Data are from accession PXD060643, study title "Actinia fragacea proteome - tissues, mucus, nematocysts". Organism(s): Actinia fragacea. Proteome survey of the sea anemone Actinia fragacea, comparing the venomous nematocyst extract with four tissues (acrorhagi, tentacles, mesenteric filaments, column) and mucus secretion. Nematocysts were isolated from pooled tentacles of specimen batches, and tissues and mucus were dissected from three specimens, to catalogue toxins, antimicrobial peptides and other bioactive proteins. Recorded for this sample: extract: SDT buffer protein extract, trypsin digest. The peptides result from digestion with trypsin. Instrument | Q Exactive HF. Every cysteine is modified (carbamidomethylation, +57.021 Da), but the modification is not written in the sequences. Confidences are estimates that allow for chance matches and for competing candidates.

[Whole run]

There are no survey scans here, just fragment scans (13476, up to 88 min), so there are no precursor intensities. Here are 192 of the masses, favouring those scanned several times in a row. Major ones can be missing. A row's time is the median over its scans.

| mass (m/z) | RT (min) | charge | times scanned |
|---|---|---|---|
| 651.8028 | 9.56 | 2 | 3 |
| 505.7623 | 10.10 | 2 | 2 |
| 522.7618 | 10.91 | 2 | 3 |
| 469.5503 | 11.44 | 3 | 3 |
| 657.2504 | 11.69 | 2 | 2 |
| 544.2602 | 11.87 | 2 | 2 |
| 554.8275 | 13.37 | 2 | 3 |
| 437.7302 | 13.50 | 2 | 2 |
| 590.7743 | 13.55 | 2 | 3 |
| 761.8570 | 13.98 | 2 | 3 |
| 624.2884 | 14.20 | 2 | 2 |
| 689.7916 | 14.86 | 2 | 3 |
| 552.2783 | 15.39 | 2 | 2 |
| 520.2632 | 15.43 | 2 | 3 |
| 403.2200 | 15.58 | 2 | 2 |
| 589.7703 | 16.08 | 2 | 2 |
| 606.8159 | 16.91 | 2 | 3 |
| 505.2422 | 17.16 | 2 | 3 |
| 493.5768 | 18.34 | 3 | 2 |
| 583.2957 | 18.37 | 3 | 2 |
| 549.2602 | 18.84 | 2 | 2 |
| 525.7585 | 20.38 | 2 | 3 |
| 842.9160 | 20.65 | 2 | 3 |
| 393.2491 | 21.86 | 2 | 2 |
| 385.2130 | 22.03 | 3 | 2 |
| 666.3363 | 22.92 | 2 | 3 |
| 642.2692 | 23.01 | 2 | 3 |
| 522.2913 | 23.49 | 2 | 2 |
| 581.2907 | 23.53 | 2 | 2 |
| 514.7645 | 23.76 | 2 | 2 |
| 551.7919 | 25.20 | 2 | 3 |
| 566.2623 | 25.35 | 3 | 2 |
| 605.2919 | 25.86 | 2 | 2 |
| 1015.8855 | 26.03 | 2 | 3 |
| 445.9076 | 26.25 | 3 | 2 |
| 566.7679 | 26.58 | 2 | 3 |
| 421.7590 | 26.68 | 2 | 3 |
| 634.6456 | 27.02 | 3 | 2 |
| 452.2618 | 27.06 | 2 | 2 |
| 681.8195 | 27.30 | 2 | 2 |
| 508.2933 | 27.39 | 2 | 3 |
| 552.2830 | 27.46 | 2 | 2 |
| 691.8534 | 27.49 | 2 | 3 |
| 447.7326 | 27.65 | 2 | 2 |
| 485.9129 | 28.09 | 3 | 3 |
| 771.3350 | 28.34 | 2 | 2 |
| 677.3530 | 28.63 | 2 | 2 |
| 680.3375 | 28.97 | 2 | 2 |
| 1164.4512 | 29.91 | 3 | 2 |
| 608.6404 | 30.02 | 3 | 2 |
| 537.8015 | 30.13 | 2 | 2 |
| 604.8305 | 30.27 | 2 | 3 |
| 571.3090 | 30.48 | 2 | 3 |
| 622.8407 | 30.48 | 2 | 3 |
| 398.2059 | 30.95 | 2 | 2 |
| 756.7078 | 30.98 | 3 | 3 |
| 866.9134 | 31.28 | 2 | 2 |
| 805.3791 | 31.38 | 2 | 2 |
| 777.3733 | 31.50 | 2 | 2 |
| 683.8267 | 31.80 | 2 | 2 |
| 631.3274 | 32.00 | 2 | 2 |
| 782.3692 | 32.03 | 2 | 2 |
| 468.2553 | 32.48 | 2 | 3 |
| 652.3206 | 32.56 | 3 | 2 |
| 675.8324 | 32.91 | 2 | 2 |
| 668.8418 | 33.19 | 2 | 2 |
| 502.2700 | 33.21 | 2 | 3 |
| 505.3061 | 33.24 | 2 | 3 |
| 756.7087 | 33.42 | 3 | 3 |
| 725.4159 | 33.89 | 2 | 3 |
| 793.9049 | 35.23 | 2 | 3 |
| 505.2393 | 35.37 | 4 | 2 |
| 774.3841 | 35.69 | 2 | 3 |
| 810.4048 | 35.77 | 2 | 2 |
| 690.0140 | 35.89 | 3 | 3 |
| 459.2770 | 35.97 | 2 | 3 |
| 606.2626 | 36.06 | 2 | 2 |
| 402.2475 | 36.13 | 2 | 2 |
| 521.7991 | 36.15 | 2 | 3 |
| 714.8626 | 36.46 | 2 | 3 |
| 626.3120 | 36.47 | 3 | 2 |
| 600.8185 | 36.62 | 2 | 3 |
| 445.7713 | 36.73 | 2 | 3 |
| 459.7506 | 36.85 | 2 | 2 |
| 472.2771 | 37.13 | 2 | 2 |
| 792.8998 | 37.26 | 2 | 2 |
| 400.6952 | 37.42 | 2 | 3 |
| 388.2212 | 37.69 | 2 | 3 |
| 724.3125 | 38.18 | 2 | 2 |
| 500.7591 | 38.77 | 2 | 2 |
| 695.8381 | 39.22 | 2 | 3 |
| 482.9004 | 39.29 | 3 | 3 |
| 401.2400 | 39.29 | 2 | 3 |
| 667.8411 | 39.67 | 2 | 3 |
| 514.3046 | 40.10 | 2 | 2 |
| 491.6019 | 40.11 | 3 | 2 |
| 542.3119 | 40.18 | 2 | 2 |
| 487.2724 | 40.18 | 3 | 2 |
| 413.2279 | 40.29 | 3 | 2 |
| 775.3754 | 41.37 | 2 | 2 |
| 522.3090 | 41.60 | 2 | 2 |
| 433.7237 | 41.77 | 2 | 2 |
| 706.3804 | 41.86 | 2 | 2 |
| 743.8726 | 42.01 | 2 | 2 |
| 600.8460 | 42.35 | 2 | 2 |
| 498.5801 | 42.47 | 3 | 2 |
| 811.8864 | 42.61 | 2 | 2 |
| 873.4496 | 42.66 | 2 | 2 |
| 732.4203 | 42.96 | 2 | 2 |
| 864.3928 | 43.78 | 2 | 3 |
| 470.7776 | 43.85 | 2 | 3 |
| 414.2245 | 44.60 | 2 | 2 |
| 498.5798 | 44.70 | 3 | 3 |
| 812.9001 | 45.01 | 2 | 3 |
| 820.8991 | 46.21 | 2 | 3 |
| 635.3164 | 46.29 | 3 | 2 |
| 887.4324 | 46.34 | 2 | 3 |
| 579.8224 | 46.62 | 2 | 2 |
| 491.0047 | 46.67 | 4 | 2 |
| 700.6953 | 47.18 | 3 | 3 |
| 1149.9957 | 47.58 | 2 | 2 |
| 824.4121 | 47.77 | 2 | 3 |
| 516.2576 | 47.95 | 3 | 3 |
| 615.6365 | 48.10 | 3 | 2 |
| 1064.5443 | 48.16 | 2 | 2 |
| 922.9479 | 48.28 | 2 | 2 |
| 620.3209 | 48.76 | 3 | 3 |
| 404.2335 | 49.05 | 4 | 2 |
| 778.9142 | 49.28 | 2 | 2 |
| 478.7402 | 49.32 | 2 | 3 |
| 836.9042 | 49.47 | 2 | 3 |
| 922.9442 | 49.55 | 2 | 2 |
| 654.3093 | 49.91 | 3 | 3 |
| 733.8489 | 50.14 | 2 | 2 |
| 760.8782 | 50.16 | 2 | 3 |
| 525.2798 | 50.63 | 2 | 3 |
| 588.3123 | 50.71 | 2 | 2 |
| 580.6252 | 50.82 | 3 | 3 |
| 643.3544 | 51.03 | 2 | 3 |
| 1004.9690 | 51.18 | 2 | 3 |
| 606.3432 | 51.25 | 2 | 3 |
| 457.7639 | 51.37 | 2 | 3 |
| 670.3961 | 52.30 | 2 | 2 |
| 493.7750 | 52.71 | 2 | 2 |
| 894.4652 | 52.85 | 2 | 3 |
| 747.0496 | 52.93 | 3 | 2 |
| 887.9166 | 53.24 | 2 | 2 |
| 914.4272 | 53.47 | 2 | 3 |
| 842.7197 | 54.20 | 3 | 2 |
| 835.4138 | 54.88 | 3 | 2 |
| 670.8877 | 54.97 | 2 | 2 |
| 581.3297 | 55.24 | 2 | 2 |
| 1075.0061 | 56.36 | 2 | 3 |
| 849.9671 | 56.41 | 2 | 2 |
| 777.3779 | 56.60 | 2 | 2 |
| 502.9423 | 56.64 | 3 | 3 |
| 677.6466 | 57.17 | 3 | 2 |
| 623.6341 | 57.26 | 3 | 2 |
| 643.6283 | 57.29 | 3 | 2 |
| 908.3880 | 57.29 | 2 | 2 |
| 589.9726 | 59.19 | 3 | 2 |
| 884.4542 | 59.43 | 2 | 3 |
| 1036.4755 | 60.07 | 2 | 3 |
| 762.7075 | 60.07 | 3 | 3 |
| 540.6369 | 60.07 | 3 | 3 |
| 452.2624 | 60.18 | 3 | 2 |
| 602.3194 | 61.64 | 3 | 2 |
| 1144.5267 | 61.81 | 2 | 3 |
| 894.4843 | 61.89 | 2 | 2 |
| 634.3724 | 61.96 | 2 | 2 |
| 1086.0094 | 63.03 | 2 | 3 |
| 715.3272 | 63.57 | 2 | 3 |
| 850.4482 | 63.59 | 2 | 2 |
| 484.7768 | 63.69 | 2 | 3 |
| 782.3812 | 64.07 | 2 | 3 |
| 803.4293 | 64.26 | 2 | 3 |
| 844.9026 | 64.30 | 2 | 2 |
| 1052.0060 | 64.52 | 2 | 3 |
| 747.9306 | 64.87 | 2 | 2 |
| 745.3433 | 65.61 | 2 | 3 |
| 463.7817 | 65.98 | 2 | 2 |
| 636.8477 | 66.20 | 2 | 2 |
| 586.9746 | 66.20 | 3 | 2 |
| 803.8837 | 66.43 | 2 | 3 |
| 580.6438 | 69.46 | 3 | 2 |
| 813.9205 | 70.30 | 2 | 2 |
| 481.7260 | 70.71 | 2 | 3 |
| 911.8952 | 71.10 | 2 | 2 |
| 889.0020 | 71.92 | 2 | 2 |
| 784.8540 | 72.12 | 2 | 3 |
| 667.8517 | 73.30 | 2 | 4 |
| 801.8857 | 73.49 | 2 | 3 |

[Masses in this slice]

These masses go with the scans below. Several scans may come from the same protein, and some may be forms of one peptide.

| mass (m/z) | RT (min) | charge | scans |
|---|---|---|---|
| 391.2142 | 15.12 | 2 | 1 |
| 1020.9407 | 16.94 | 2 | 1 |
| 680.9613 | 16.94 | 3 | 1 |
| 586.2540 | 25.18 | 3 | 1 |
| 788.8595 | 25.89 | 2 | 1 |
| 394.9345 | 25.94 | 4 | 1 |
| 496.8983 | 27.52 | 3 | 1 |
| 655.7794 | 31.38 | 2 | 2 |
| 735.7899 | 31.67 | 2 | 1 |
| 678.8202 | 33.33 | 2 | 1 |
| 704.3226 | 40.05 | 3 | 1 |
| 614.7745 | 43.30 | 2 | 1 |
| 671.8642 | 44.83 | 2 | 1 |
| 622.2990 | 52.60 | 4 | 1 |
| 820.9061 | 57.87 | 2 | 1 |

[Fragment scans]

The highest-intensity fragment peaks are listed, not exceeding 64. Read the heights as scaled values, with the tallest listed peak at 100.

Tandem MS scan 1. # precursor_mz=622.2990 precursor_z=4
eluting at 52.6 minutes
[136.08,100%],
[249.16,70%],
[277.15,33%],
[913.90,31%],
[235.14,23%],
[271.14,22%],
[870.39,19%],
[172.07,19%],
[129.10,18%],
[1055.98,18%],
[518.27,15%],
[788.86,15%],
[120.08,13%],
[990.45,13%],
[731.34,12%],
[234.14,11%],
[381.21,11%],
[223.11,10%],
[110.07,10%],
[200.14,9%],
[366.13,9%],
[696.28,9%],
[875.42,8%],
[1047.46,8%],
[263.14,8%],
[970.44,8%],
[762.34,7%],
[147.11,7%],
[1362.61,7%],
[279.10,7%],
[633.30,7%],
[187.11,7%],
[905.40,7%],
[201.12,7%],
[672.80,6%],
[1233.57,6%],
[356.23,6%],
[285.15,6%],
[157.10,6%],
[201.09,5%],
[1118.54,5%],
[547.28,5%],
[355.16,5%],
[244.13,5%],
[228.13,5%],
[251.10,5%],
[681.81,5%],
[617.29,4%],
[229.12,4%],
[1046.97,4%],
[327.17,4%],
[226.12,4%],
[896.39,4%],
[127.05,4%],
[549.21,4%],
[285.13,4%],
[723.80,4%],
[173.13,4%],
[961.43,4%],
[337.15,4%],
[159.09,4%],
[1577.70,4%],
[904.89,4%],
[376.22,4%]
What each peak is:
110.07  Imm-H
120.08  Imm-F
129.10  y1-H2O
136.08  Imm-Y
147.11  y1
157.10  internal-VG
172.07  internal-GN
173.13  internal-LS-CO
200.14  internal-NL-CO
201.12  internal-LS
223.11  internal-SY-CO
228.13  internal-NL
229.12  internal-VE
234.14  y2
235.14  internal-YV-CO
244.13  internal-DK
249.16  a2
251.10  internal-SY
263.14  internal-YV
271.14  internal-VGN
277.15  b2
279.10  internal-YD
285.13  internal-HF
285.15  internal-GNL
366.13  internal-SYD
376.22  b3
381.21  y3
518.27  y4
547.28  b5
617.29  y10^2
633.30  y5
672.80  y11-H2O^2
681.81  y11^2
731.34  y12^2
762.34  y6
788.86  y13^2
870.39  y14^2
875.42  y7
904.89  y15-H2O^2
913.90  y15^2
961.43  y16-H2O^2
970.44  y16^2
990.45  y8
1046.97  y18-H2O^2
1047.46  y18-NH3^2
1055.98  y18^2
1118.54  y9
1233.57  y10
1362.61  y11
Proposed peptides:
- IYVGNLSYDVEDKDLEDHFSK, 99%
From: Glycine-rich RNA-binding protein-like isoform X1 (LOC116299049, A0A6P8I4P7, Actinia tenebrosa)

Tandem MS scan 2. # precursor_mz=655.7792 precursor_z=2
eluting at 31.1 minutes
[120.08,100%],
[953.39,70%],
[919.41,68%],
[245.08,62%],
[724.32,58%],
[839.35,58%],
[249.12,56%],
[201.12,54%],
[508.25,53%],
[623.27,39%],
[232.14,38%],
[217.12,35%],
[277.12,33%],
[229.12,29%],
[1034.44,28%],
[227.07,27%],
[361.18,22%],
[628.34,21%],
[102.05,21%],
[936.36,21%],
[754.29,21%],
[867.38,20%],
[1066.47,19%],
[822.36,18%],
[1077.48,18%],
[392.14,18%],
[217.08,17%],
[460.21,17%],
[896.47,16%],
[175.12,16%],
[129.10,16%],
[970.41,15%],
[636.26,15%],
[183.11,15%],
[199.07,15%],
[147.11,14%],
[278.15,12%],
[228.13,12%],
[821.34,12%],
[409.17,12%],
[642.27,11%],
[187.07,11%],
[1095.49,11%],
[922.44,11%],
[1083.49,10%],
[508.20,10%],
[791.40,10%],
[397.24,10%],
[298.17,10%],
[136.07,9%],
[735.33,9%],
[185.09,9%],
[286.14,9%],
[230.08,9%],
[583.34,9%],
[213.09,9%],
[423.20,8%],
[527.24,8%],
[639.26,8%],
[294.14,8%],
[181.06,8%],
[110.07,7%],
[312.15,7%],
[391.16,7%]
What each peak is:
102.05  a1
120.08  Imm-F
175.12  y1
187.07  internal-EG
201.12  internal-DL-CO
217.08  a2
227.07  b2-H2O
228.13  internal-LN
229.12  internal-DL
230.08  internal-ND
232.14  y2
245.08  b2
249.12  internal-FE-CO
277.12  internal-FE
361.18  y3
392.14  internal-DFE
508.25  y4
623.27  y5
724.32  y6
821.34  y7-H2O
839.35  y7
936.36  y8-NH3
953.39  y8
1066.47  y9
Proposed peptides:
- EDLNDTDFEGR, 99%
From: Glycine-rich RNA-binding protein-like isoform X1 (LOC116299049, A0A6P8I4P7, Actinia tenebrosa)

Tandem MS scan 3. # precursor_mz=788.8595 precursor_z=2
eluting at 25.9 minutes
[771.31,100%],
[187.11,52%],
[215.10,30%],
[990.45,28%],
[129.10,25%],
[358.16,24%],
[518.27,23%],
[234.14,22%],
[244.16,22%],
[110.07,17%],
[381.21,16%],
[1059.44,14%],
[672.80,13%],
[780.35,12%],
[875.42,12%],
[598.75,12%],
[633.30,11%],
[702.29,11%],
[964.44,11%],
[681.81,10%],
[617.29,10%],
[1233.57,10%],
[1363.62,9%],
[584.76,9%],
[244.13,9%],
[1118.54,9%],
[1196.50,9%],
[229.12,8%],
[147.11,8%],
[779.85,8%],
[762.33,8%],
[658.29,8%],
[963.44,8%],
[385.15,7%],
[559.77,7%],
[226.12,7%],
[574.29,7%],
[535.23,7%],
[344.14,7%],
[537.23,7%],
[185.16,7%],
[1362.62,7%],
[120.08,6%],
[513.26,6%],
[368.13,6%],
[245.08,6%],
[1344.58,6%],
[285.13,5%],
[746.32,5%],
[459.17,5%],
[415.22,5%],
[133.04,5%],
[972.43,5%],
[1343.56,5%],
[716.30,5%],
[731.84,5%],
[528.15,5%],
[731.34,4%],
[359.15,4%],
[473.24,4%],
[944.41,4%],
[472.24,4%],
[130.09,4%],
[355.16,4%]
Relative to scan 1, this peptide measures about 909.46 Da lighter. Shared peaks include scan 1's y7, y8, y9, y10, y10^2, y11, y11^2 and y12^2.
What each peak is:
110.07  Imm-H
120.08  Imm-F
129.10  y1-H2O
130.09  y1-NH3
147.11  y1
187.11  a2
215.10  b2
229.12  internal-VE
234.14  y2
244.13  internal-DK
245.08  internal-ED
285.13  internal-HF
344.14  b3
358.16  internal-DLE
359.15  internal-DKD
381.21  y3
459.17  b4
472.24  internal-VEDK
518.27  y4
559.77  y9^2
598.75  b10^2
617.29  y10^2
633.30  y5
672.80  y11-H2O^2
681.81  y11^2
702.29  b6
731.34  y12^2
731.84  y12^2+i
762.33  y6
779.85  prec-H2O^2
780.35  prec-NH3^2
875.42  y7
944.41  b8
972.43  y8-H2O
990.45  y8
1059.44  b9
1118.54  y9
1196.50  b10
1233.57  y10
1343.56  b11
1344.58  b11+i
1362.62  y11
1363.62  y11+i
Proposed peptides:
- DVEDKDLEDHFSK, 99%
From: Glycine-rich RNA-binding protein-like isoform X1 (LOC116299049, A0A6P8I4P7, Actinia tenebrosa)

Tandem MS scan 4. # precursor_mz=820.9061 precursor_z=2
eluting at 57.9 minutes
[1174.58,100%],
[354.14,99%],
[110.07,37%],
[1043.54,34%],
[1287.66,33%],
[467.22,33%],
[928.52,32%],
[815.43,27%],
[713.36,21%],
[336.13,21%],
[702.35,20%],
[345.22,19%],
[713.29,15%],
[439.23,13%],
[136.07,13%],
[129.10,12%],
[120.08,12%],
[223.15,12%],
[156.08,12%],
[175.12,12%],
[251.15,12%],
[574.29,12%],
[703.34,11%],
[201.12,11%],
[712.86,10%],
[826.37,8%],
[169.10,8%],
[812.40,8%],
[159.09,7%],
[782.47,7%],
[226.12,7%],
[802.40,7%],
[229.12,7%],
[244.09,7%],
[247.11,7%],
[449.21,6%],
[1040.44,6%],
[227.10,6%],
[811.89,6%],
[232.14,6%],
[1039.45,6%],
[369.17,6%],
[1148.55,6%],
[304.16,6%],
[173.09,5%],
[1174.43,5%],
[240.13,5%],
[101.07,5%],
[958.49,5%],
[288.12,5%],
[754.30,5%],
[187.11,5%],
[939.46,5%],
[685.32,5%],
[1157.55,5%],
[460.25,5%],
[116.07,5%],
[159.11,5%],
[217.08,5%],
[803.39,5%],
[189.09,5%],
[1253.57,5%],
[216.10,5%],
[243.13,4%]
What each peak is:
101.07  Imm-Q
110.07  Imm-H
175.12  y1
189.09  a2
201.12  internal-DL-CO
217.08  b2
223.15  internal-HI-CO
229.12  internal-DL
232.14  y2
251.15  internal-HI
336.13  b3-H2O
345.22  y3
354.14  b3
439.23  a4
449.21  b4-H2O
460.25  y4
467.22  b4
574.29  y5
685.32  y6-NH3
702.35  y6
712.86  y12^2
713.29  b6
811.89  prec-H2O^2
812.40  prec-NH3^2
815.43  y7
826.37  b7
928.52  y8
939.46  b8
1043.54  y9
1157.55  y10-NH3
1174.58  y10
1287.66  y11
Proposed peptides:
- TDHIMDLLQNDLGR, 99%
From: Prominin-1-A-like isoform X1 (LOC116292800, A0A6P8HTV5, Actinia tenebrosa)

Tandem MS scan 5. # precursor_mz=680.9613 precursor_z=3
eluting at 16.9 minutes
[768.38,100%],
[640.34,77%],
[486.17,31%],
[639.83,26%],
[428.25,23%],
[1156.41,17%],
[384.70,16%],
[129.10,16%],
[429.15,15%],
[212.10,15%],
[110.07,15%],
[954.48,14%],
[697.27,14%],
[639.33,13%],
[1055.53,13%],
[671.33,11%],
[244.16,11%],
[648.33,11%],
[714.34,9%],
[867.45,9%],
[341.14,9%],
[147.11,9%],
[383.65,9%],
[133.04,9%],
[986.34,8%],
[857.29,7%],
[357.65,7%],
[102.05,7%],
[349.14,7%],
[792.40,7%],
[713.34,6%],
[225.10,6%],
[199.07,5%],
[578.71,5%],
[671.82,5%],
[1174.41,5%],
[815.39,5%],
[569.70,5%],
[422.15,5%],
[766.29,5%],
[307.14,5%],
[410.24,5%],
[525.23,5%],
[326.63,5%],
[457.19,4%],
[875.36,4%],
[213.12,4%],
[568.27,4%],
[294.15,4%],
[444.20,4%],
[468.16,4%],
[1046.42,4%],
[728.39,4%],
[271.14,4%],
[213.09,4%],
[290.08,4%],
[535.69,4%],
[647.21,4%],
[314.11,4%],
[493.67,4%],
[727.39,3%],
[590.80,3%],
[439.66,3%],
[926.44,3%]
What each peak is:
102.05  Imm-E
110.07  Imm-H
129.10  y1-H2O
133.04  Imm-C(cam)
147.11  y1
212.10  internal-PN
225.10  b2
244.16  y2
290.08  internal-CE
341.14  internal-PNE
349.14  b6^2
384.70  y7^2
410.24  y4-H2O
428.25  y4
429.15  b7^2
468.16  b4-H2O
486.17  b4
493.67  b8^2
525.23  internal-PNEPS
535.69  b9-NH3^2
578.71  b10-H2O^2
671.33  y6
697.27  b6
768.38  y7
857.29  b7
867.45  y8
954.48  y9
986.34  b8
1055.53  y10
1156.41  b10-H2O
1174.41  b10
Proposed peptides:
- HSTCPNCETSVPNEPSPK, 99%
From: LOW QUALITY PROTEIN: sodium/hydrogen exchanger 10-like (LOC116286335, A0A6P8H7G4, Actinia tenebrosa)

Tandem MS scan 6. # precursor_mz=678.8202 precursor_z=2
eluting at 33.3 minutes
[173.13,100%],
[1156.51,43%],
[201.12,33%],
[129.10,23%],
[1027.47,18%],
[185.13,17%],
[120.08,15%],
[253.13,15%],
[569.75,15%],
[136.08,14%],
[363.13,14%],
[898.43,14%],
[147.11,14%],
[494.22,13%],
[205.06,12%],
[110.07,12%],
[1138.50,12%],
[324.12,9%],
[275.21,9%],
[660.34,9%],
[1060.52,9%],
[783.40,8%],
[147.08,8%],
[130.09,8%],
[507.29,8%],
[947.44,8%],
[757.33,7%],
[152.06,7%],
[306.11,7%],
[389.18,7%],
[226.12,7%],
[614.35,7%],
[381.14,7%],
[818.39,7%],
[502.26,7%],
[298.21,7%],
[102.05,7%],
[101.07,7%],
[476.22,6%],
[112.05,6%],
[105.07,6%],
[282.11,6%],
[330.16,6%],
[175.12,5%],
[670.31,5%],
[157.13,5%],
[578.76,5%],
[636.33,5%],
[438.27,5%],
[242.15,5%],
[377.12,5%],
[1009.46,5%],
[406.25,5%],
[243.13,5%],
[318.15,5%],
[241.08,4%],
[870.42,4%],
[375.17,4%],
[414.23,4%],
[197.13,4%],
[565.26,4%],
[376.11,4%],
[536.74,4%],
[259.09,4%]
What each peak is:
102.05  Imm-E
120.08  Imm-F
129.10  y1-H2O
130.09  y1-NH3
147.11  y1
173.13  a2
201.12  b2
241.08  internal-EE-H2O
243.13  internal-IE
259.09  internal-EE
275.21  y2
330.16  b3
406.25  y3
507.29  y4
569.75  y9-H2O^2
578.76  y9^2
636.33  y5
783.40  y6
898.43  y7
1009.46  y8-H2O
1027.47  y8
1138.50  y9-H2O
1156.51  y9
Proposed peptides:
- SIEEDFETMKK, 99%
From: 60S ribosomal protein L3-like (LOC116289539, A0A6P8HIE7, Actinia tenebrosa)

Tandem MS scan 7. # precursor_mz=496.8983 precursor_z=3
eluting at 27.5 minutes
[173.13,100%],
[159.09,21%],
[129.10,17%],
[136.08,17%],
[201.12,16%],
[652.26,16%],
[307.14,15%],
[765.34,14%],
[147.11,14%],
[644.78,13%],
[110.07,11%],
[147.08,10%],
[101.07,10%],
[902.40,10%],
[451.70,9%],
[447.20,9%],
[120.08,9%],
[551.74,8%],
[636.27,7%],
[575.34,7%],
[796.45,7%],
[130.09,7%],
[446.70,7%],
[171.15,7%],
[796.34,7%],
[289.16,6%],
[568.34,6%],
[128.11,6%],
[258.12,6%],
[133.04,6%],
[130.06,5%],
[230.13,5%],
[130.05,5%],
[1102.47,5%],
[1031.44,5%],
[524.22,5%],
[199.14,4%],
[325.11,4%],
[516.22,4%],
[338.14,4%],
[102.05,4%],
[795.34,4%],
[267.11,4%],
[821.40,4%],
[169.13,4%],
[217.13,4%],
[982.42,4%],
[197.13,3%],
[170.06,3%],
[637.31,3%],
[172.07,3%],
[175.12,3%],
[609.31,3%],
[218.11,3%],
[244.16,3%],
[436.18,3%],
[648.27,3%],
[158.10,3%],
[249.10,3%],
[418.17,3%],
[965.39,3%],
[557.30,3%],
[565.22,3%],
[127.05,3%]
What each peak is:
102.05  Imm-E
110.07  Imm-H
129.10  y1-H2O
130.09  y1-NH3
133.04  Imm-C(cam)
147.11  y1
159.09  Imm-W
173.13  a2
201.12  b2
230.13  internal-WA-CO
249.10  internal-EH-H2O
258.12  internal-WA
267.11  internal-EH
307.14  y2
338.14  internal-AEH
418.17  y3-H2O
436.18  y3
451.70  y7^2
516.22  y8^2
524.22  internal-WAEH
551.74  y9^2
565.22  y4
636.27  y10-NH3^2
644.78  y10^2
652.26  y5
765.34  y6
902.40  y7
1031.44  y8
1102.47  y9
Proposed peptides:
- TVWAEHLSEECK, 99%
From: 60S ribosomal protein L3-like (LOC116289539, A0A6P8HIE7, Actinia tenebrosa)

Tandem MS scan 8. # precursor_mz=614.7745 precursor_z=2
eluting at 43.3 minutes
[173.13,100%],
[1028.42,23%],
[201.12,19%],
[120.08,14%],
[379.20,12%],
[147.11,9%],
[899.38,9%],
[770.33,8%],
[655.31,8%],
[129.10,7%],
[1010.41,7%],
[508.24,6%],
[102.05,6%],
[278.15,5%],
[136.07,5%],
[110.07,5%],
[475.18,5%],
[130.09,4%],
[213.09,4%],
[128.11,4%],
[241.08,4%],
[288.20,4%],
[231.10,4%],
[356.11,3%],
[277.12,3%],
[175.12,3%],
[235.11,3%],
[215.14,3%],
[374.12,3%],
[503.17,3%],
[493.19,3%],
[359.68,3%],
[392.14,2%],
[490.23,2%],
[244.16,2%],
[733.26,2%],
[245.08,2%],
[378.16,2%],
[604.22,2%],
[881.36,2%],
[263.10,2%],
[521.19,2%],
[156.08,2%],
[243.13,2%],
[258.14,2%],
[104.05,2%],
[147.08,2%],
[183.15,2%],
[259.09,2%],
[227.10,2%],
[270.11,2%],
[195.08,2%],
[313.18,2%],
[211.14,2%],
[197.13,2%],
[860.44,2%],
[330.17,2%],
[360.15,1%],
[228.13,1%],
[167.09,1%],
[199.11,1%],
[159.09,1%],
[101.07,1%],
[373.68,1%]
Compared with scan 6, the neutral mass is about 128.09 Da lighter. The peaks in common include that scan's b2, b3 and y1. Moved by the same mass: scan 6's y3 to 278.15 (y2 here), y4 to 379.20 (y3 here), y5 to 508.24 (y4 here), y6 to 655.31 (y5 here), y7 to 770.33 (y6 here).
What each peak is:
102.05  Imm-E
104.05  Imm-M
120.08  Imm-F
129.10  y1-H2O
130.09  y1-NH3
147.11  y1
173.13  a2
201.12  b2
213.09  internal-ET-H2O
215.14  internal-IE-CO
231.10  internal-ET
235.11  internal-DF-CO
241.08  internal-EE-H2O
243.13  internal-IE
245.08  internal-ED
259.09  internal-EE
263.10  internal-DF
277.12  internal-FE
278.15  y2
330.17  b3
356.11  internal-EED-H2O
360.15  internal-FET-H2O
374.12  internal-EED
378.16  internal-FET
379.20  y3
392.14  internal-EDF
490.23  y4-H2O
493.19  internal-DFET
508.24  y4
521.19  internal-EEDF
655.31  y5
770.33  y6
881.36  y7-H2O
899.38  y7
1010.41  y8-H2O
1028.42  y8
Proposed peptides:
- SIEEDFETMK, 99%
From: 60S ribosomal protein L3-like (LOC116289539, A0A6P8HIE7, Actinia tenebrosa)

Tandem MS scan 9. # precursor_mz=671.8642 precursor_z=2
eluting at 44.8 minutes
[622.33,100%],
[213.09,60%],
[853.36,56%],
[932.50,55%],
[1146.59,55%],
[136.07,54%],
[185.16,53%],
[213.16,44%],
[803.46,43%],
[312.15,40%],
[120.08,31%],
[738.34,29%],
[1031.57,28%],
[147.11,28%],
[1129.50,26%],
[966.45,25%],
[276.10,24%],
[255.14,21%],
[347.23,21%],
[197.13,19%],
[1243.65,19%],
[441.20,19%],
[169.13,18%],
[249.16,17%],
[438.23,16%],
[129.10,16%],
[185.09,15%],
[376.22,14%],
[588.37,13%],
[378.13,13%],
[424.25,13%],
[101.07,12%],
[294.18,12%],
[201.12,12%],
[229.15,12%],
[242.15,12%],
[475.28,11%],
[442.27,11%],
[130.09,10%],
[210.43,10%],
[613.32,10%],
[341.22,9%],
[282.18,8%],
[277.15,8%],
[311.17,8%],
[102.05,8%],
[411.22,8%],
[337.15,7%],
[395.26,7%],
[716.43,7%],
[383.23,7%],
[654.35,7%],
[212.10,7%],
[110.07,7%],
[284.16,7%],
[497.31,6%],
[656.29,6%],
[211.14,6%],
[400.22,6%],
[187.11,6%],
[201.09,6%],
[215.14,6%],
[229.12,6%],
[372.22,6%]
What each peak is:
101.07  Imm-Q
102.05  Imm-E
129.10  y1-H2O
130.09  y1-NH3
147.11  y1
169.13  a2
185.09  internal-PD-CO
197.13  b2
201.12  internal-SI
213.09  internal-PD
229.12  internal-VE
242.15  internal-QL
284.16  a3
312.15  b3
347.23  y3
383.23  a4
411.22  b4
441.20  internal-PDVE
442.27  internal-LQSI
475.28  y4
588.37  y5
613.32  y11-H2O^2
622.33  y11^2
656.29  internal-PDVESQ
716.43  y6
803.46  y7
932.50  y8
1031.57  y9
1146.59  y10
1243.65  y11
Proposed peptides:
- VPDVESQLQSIK, 99%
From: Prominin-1-A-like isoform X1 (LOC116292800, A0A6P8HTV5, Actinia tenebrosa)

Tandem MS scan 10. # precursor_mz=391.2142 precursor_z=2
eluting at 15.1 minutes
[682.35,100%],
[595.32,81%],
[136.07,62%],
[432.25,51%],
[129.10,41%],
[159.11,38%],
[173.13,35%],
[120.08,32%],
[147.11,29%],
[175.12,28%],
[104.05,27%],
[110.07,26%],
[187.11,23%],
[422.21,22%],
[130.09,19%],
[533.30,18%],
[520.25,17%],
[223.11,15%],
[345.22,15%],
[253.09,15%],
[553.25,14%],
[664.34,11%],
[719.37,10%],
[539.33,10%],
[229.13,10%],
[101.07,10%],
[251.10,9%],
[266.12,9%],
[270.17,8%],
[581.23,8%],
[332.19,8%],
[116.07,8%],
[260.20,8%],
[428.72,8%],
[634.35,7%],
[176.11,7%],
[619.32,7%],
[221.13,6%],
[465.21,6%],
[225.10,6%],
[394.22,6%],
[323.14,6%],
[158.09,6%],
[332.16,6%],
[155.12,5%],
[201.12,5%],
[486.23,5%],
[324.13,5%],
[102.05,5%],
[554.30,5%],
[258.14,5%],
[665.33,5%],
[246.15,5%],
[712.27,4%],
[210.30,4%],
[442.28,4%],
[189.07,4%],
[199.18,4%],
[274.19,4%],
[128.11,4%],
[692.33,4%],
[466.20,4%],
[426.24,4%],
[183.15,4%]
What each peak is:
136.07  Imm-Y
158.09  y1-NH3
159.11  a2
175.12  y1
187.11  b2
223.11  internal-SY-CO
229.13  y2-NH3
246.15  y2
251.10  internal-SY
258.14  internal-SVA
332.16  b3-H2O
345.22  y3
432.25  y4
595.32  y5
664.34  y6-H2O
682.35  y6
Proposed peptides:
- VSYSVAR, 99%
From: 60S ribosomal protein L3-like (LOC116289539, A0A6P8HIE7, Actinia tenebrosa)

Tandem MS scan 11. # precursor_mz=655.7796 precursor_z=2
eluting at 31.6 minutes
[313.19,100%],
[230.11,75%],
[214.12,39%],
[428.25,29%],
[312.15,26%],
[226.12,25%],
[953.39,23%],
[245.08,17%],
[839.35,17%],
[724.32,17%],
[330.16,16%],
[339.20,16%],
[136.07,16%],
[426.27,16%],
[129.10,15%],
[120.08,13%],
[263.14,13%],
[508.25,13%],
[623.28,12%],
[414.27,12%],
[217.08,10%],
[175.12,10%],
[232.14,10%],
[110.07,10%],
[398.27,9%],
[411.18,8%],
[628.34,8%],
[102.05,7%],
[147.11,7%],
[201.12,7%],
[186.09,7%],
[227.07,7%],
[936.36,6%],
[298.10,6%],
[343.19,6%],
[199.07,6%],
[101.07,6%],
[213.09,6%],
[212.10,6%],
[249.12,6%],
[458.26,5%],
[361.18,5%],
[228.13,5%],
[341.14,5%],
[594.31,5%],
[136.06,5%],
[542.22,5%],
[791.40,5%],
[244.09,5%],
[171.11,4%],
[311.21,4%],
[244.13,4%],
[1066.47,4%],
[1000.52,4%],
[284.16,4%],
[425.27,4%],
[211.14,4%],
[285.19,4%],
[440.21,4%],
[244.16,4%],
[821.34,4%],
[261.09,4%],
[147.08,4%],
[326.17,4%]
The same precursor as scan 2. Recurring here: that scan's y2, y3, y4, y5, y6, y7, y8 and y9.
What each peak is:
102.05  a1
120.08  Imm-F
175.12  y1
217.08  a2
227.07  b2-H2O
232.14  y2
245.08  b2
330.16  a3
361.18  y3
508.25  y4
623.28  y5
724.32  y6
821.34  y7-H2O
839.35  y7
936.36  y8-NH3
953.39  y8
1066.47  y9
Proposed peptides:
- EDLNDTDFEGR, 99%
From: Glycine-rich RNA-binding protein-like isoform X1 (LOC116299049, A0A6P8I4P7, Actinia tenebrosa)

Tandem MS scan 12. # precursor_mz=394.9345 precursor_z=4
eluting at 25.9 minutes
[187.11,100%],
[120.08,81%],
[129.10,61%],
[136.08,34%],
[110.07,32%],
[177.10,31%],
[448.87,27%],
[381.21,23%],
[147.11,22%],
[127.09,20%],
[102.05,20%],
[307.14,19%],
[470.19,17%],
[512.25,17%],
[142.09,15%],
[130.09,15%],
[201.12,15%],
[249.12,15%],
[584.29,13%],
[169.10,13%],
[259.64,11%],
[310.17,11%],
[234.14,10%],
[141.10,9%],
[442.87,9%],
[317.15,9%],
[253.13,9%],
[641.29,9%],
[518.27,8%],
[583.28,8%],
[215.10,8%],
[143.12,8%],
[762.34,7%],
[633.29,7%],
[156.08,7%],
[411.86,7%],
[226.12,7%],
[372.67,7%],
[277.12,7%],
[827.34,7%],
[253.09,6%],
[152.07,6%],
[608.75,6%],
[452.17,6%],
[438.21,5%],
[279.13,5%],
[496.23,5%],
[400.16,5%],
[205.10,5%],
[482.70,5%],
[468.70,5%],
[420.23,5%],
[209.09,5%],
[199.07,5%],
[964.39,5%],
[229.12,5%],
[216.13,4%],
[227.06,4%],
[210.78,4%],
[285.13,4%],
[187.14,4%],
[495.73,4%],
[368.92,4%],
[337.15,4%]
Same neutral mass as scan 3, in a different charge state and at about the same time. Shared peaks include that scan's b2, y1, y2, y3, y4, y5 and y6.
What each peak is:
102.05  Imm-E
110.07  Imm-H
120.08  Imm-F
129.10  y1-H2O
130.09  y1-NH3
147.11  y1
187.11  a2
201.12  internal-VE-CO
215.10  b2
216.13  y2-H2O
229.12  internal-VE
234.14  y2
253.09  internal-DH
259.64  y4^2
285.13  b5-H2O^2
317.15  y5^2
372.67  y6-H2O^2
381.21  y3
400.16  internal-DHF
411.86  y10^3
438.21  y7^2
495.73  y8^2
496.23  y8^2+i
518.27  y4
633.29  y5
762.34  y6
Proposed peptides:
- DVEDKDLEDHFSK, 99%
From: Glycine-rich RNA-binding protein-like isoform X1 (LOC116299049, A0A6P8I4P7, Actinia tenebrosa)

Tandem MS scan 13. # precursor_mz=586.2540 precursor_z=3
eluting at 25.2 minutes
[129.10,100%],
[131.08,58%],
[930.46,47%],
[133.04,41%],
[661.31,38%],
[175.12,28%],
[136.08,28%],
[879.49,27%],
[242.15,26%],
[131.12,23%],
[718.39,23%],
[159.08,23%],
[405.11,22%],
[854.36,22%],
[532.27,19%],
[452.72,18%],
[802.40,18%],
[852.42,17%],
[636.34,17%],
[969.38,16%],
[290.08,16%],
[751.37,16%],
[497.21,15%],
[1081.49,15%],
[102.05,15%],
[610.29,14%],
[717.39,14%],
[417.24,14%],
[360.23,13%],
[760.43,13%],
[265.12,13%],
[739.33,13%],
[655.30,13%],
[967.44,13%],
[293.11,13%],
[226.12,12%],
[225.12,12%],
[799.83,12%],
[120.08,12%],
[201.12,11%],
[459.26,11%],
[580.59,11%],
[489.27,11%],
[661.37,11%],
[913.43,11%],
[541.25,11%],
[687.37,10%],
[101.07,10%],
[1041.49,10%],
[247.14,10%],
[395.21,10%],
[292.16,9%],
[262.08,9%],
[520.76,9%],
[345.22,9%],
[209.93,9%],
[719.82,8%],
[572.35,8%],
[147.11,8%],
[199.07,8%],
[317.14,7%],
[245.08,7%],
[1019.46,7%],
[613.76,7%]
What each peak is:
102.05  Imm-E
120.08  Imm-F
129.10  y1-H2O
131.08  a2
133.04  Imm-C(cam)
147.11  y1
159.08  b2
360.23  y3
405.11  internal-CED
489.27  y4
541.25  y9^2
636.34  y5
655.30  y11^2
719.82  y12^2
751.37  y6
799.83  y13^2
852.42  y7
967.44  y8
1081.49  y9
Proposed peptides:
- SACEDLNDTDFEGRK, 99%
From: Glycine-rich RNA-binding protein-like isoform X1 (LOC116299049, A0A6P8I4P7, Actinia tenebrosa)

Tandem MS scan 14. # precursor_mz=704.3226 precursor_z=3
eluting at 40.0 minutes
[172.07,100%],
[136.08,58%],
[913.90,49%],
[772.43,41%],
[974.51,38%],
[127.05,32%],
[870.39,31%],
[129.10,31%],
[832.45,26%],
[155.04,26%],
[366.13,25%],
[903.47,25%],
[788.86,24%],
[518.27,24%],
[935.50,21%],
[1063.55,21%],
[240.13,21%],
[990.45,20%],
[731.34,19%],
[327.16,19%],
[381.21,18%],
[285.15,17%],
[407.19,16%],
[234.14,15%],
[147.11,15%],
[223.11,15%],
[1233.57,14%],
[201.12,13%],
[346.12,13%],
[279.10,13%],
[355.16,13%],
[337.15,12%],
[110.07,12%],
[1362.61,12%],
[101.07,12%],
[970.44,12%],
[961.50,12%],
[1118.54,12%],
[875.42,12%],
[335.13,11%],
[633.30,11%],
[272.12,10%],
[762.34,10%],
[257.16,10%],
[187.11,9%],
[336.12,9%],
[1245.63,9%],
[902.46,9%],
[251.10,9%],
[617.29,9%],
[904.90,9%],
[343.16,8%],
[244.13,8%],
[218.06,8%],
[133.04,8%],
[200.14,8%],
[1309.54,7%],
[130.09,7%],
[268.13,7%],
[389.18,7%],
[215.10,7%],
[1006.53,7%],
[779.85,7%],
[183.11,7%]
Compared with scan 1, the neutral mass is about 375.22 Da lighter. The peaks in common include scan 1's y10, y10^2, y11, y12^2, y13^2, y14^2, y15^2 and y16^2.
What each peak is:
110.07  Imm-H
129.10  y1-H2O
130.09  y1-NH3
136.08  Imm-Y
147.11  y1
155.04  b2-NH3
172.07  b2
183.11  internal-LS-H2O
187.11  internal-DV-CO
201.12  internal-LS
215.10  internal-DV
223.11  internal-SY-CO
234.14  y2
244.13  internal-DK
251.10  internal-SY
257.16  a3
268.13  b3-NH3
279.10  internal-YD
285.15  b3
355.16  b4-NH3
366.13  internal-SYD
381.21  y3
518.27  y4
617.29  y10^2
633.30  y5
731.34  y12^2
762.34  y6
779.85  y13-H2O^2
788.86  y13^2
870.39  y14^2
875.42  y7
904.90  y15-H2O^2
913.90  y15^2
970.44  y16^2
990.45  y8
1118.54  y9
1233.57  y10
1362.61  y11
Proposed peptides:
- GNLSYDVEDKDLEDHFSK, 99%
From: Glycine-rich RNA-binding protein-like isoform X1 (LOC116299049, A0A6P8I4P7, Actinia tenebrosa)

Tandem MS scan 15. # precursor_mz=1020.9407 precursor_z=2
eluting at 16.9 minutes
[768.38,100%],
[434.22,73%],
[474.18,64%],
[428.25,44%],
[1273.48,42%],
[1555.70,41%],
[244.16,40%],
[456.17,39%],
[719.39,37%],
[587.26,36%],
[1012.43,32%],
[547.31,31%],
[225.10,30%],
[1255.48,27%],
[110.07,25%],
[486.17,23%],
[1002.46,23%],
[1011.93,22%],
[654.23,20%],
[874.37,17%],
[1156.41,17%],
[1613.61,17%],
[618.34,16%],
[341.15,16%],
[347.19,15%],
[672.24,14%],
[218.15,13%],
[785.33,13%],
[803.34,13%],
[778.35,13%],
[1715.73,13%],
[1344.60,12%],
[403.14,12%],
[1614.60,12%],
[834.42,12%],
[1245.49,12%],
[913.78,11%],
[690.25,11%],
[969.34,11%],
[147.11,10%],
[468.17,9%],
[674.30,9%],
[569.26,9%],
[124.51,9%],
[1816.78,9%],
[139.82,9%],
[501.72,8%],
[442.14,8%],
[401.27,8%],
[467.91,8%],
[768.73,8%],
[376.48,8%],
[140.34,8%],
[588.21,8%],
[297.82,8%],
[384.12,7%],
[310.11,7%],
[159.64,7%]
The same neutral mass as scan 5, in a different charge state and at about the same time. Recurring here: that scan's b2, b4, y1, y2, y4 and y7.
What each peak is:
110.07  Imm-H
147.11  y1
225.10  b2
244.16  y2
341.15  internal-PNE
428.25  y4
468.17  b4-H2O
486.17  b4
768.38  y7
778.35  y14^2
1011.93  prec-H2O^2
1012.43  prec-NH3^2
1156.41  b10-H2O
1245.49  a11
1255.48  b11-H2O
1273.48  b11
1344.60  y12
1555.70  y14
1613.61  b14
1715.73  y15
1816.78  y16
Proposed peptides:
- HSTCPNCETSVPNEPSPK, 90%
From: LOW QUALITY PROTEIN: sodium/hydrogen exchanger 10-like (LOC116286335, A0A6P8H7G4, Actinia tenebrosa)

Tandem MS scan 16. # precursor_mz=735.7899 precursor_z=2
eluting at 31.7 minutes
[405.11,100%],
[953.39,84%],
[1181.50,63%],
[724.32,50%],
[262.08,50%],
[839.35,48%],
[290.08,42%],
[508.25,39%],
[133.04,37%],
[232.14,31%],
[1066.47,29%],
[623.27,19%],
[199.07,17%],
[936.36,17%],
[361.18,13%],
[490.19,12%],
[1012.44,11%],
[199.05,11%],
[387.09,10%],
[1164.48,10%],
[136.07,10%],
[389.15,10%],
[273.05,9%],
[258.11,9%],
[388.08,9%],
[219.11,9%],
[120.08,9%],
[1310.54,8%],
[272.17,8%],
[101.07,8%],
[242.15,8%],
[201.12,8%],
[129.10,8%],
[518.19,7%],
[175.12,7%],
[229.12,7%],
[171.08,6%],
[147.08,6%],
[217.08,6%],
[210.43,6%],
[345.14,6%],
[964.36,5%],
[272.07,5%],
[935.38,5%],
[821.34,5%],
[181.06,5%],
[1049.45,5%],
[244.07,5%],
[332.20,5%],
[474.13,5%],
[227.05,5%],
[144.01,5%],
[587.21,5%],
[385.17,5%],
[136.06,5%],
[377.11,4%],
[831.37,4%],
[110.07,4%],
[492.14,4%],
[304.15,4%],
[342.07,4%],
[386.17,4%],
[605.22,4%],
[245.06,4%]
Relative to scan 11, the neutral mass is about 160.02 Da heavier. Recurring here: that scan's y2, y3, y4, y5, y6, y7, y8 and y9. Shifted by that mass: scan 11's b2 to 405.11 (b3 here).
What each peak is:
120.08  Imm-F
133.04  a1
175.12  y1
199.07  internal-DT-H2O
201.12  internal-DL-CO
217.08  internal-DT
229.12  internal-DL
232.14  y2
262.08  a2
272.07  b2-H2O
290.08  b2
361.18  y3
377.11  a3
387.09  b3-H2O
405.11  b3
490.19  a4
508.25  y4
518.19  b4
623.27  y5
724.32  y6
821.34  y7-H2O
839.35  y7
935.38  y8-H2O
936.36  y8-NH3
953.39  y8
1049.45  y9-NH3
1066.47  y9
1164.48  y10-NH3
1181.50  y10
1310.54  y11
Proposed peptides:
- CEDLNDTDFEGR, 90%
From: Glycine-rich RNA-binding protein-like isoform X1 (LOC116299049, A0A6P8I4P7, Actinia tenebrosa)

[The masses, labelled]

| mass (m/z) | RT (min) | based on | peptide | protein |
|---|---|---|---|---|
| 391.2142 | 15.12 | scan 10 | VSYSVAR | 60S ribosomal protein L3-like (A0A6P8HIE7) |
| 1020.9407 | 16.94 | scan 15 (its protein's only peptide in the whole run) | HSTCPNCETSVPNEPSPK | LOW QUALITY PROTEIN: sodium/hydrogen exchanger 10-like (A0A6P8H7G4) (rests on one peptide) |
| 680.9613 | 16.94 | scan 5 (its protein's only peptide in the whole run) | HSTCPNCETSVPNEPSPK | LOW QUALITY PROTEIN: sodium/hydrogen exchanger 10-like (A0A6P8H7G4) (rests on one peptide) |
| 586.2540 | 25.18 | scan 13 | SACEDLNDTDFEGRK | Glycine-rich RNA-binding protein-like isoform X1 (A0A6P8I4P7) |
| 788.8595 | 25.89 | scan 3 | DVEDKDLEDHFSK | Glycine-rich RNA-binding protein-like isoform X1 (A0A6P8I4P7) |
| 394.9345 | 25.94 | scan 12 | DVEDKDLEDHFSK | Glycine-rich RNA-binding protein-like isoform X1 (A0A6P8I4P7) |
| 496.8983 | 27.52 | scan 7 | TVWAEHLSEECK | 60S ribosomal protein L3-like (A0A6P8HIE7) |
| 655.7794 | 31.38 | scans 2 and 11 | EDLNDTDFEGR | Glycine-rich RNA-binding protein-like isoform X1 (A0A6P8I4P7) |
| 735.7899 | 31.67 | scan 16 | CEDLNDTDFEGR | Glycine-rich RNA-binding protein-like isoform X1 (A0A6P8I4P7) |
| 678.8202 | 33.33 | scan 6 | SIEEDFETMKK | 60S ribosomal protein L3-like (A0A6P8HIE7) |
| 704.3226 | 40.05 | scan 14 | GNLSYDVEDKDLEDHFSK | Glycine-rich RNA-binding protein-like isoform X1 (A0A6P8I4P7) |
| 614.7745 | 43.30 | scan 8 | SIEEDFETMK | 60S ribosomal protein L3-like (A0A6P8HIE7) |
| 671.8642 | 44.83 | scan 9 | VPDVESQLQSIK | Prominin-1-A-like isoform X1 (A0A6P8HTV5) |
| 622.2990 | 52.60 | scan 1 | IYVGNLSYDVEDKDLEDHFSK | Glycine-rich RNA-binding protein-like isoform X1 (A0A6P8I4P7) |
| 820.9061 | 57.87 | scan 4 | TDHIMDLLQNDLGR | Prominin-1-A-like isoform X1 (A0A6P8HTV5) |

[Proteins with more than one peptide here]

- Scans 1, 2, 3, 11, 12, 13, 14 and 16: 6 peptides of Glycine-rich RNA-binding protein-like isoform X1 (LOC116299049, A0A6P8I4P7, Actinia tenebrosa). These scans cover residues 8-28 and 61-75 of its 188 residues.
- Scans 4 and 9: 2 peptides of Prominin-1-A-like isoform X1 (LOC116292800, A0A6P8HTV5, Actinia tenebrosa). These scans cover residues 330-341 and 759-772 of its 878 residues.
- Scans 6, 7, 8 and 10: 4 peptides of 60S ribosomal protein L3-like (LOC116289539, A0A6P8HIE7, Actinia tenebrosa). These scans cover residues 104-115, 145-155 and 263-269 of its 406 residues.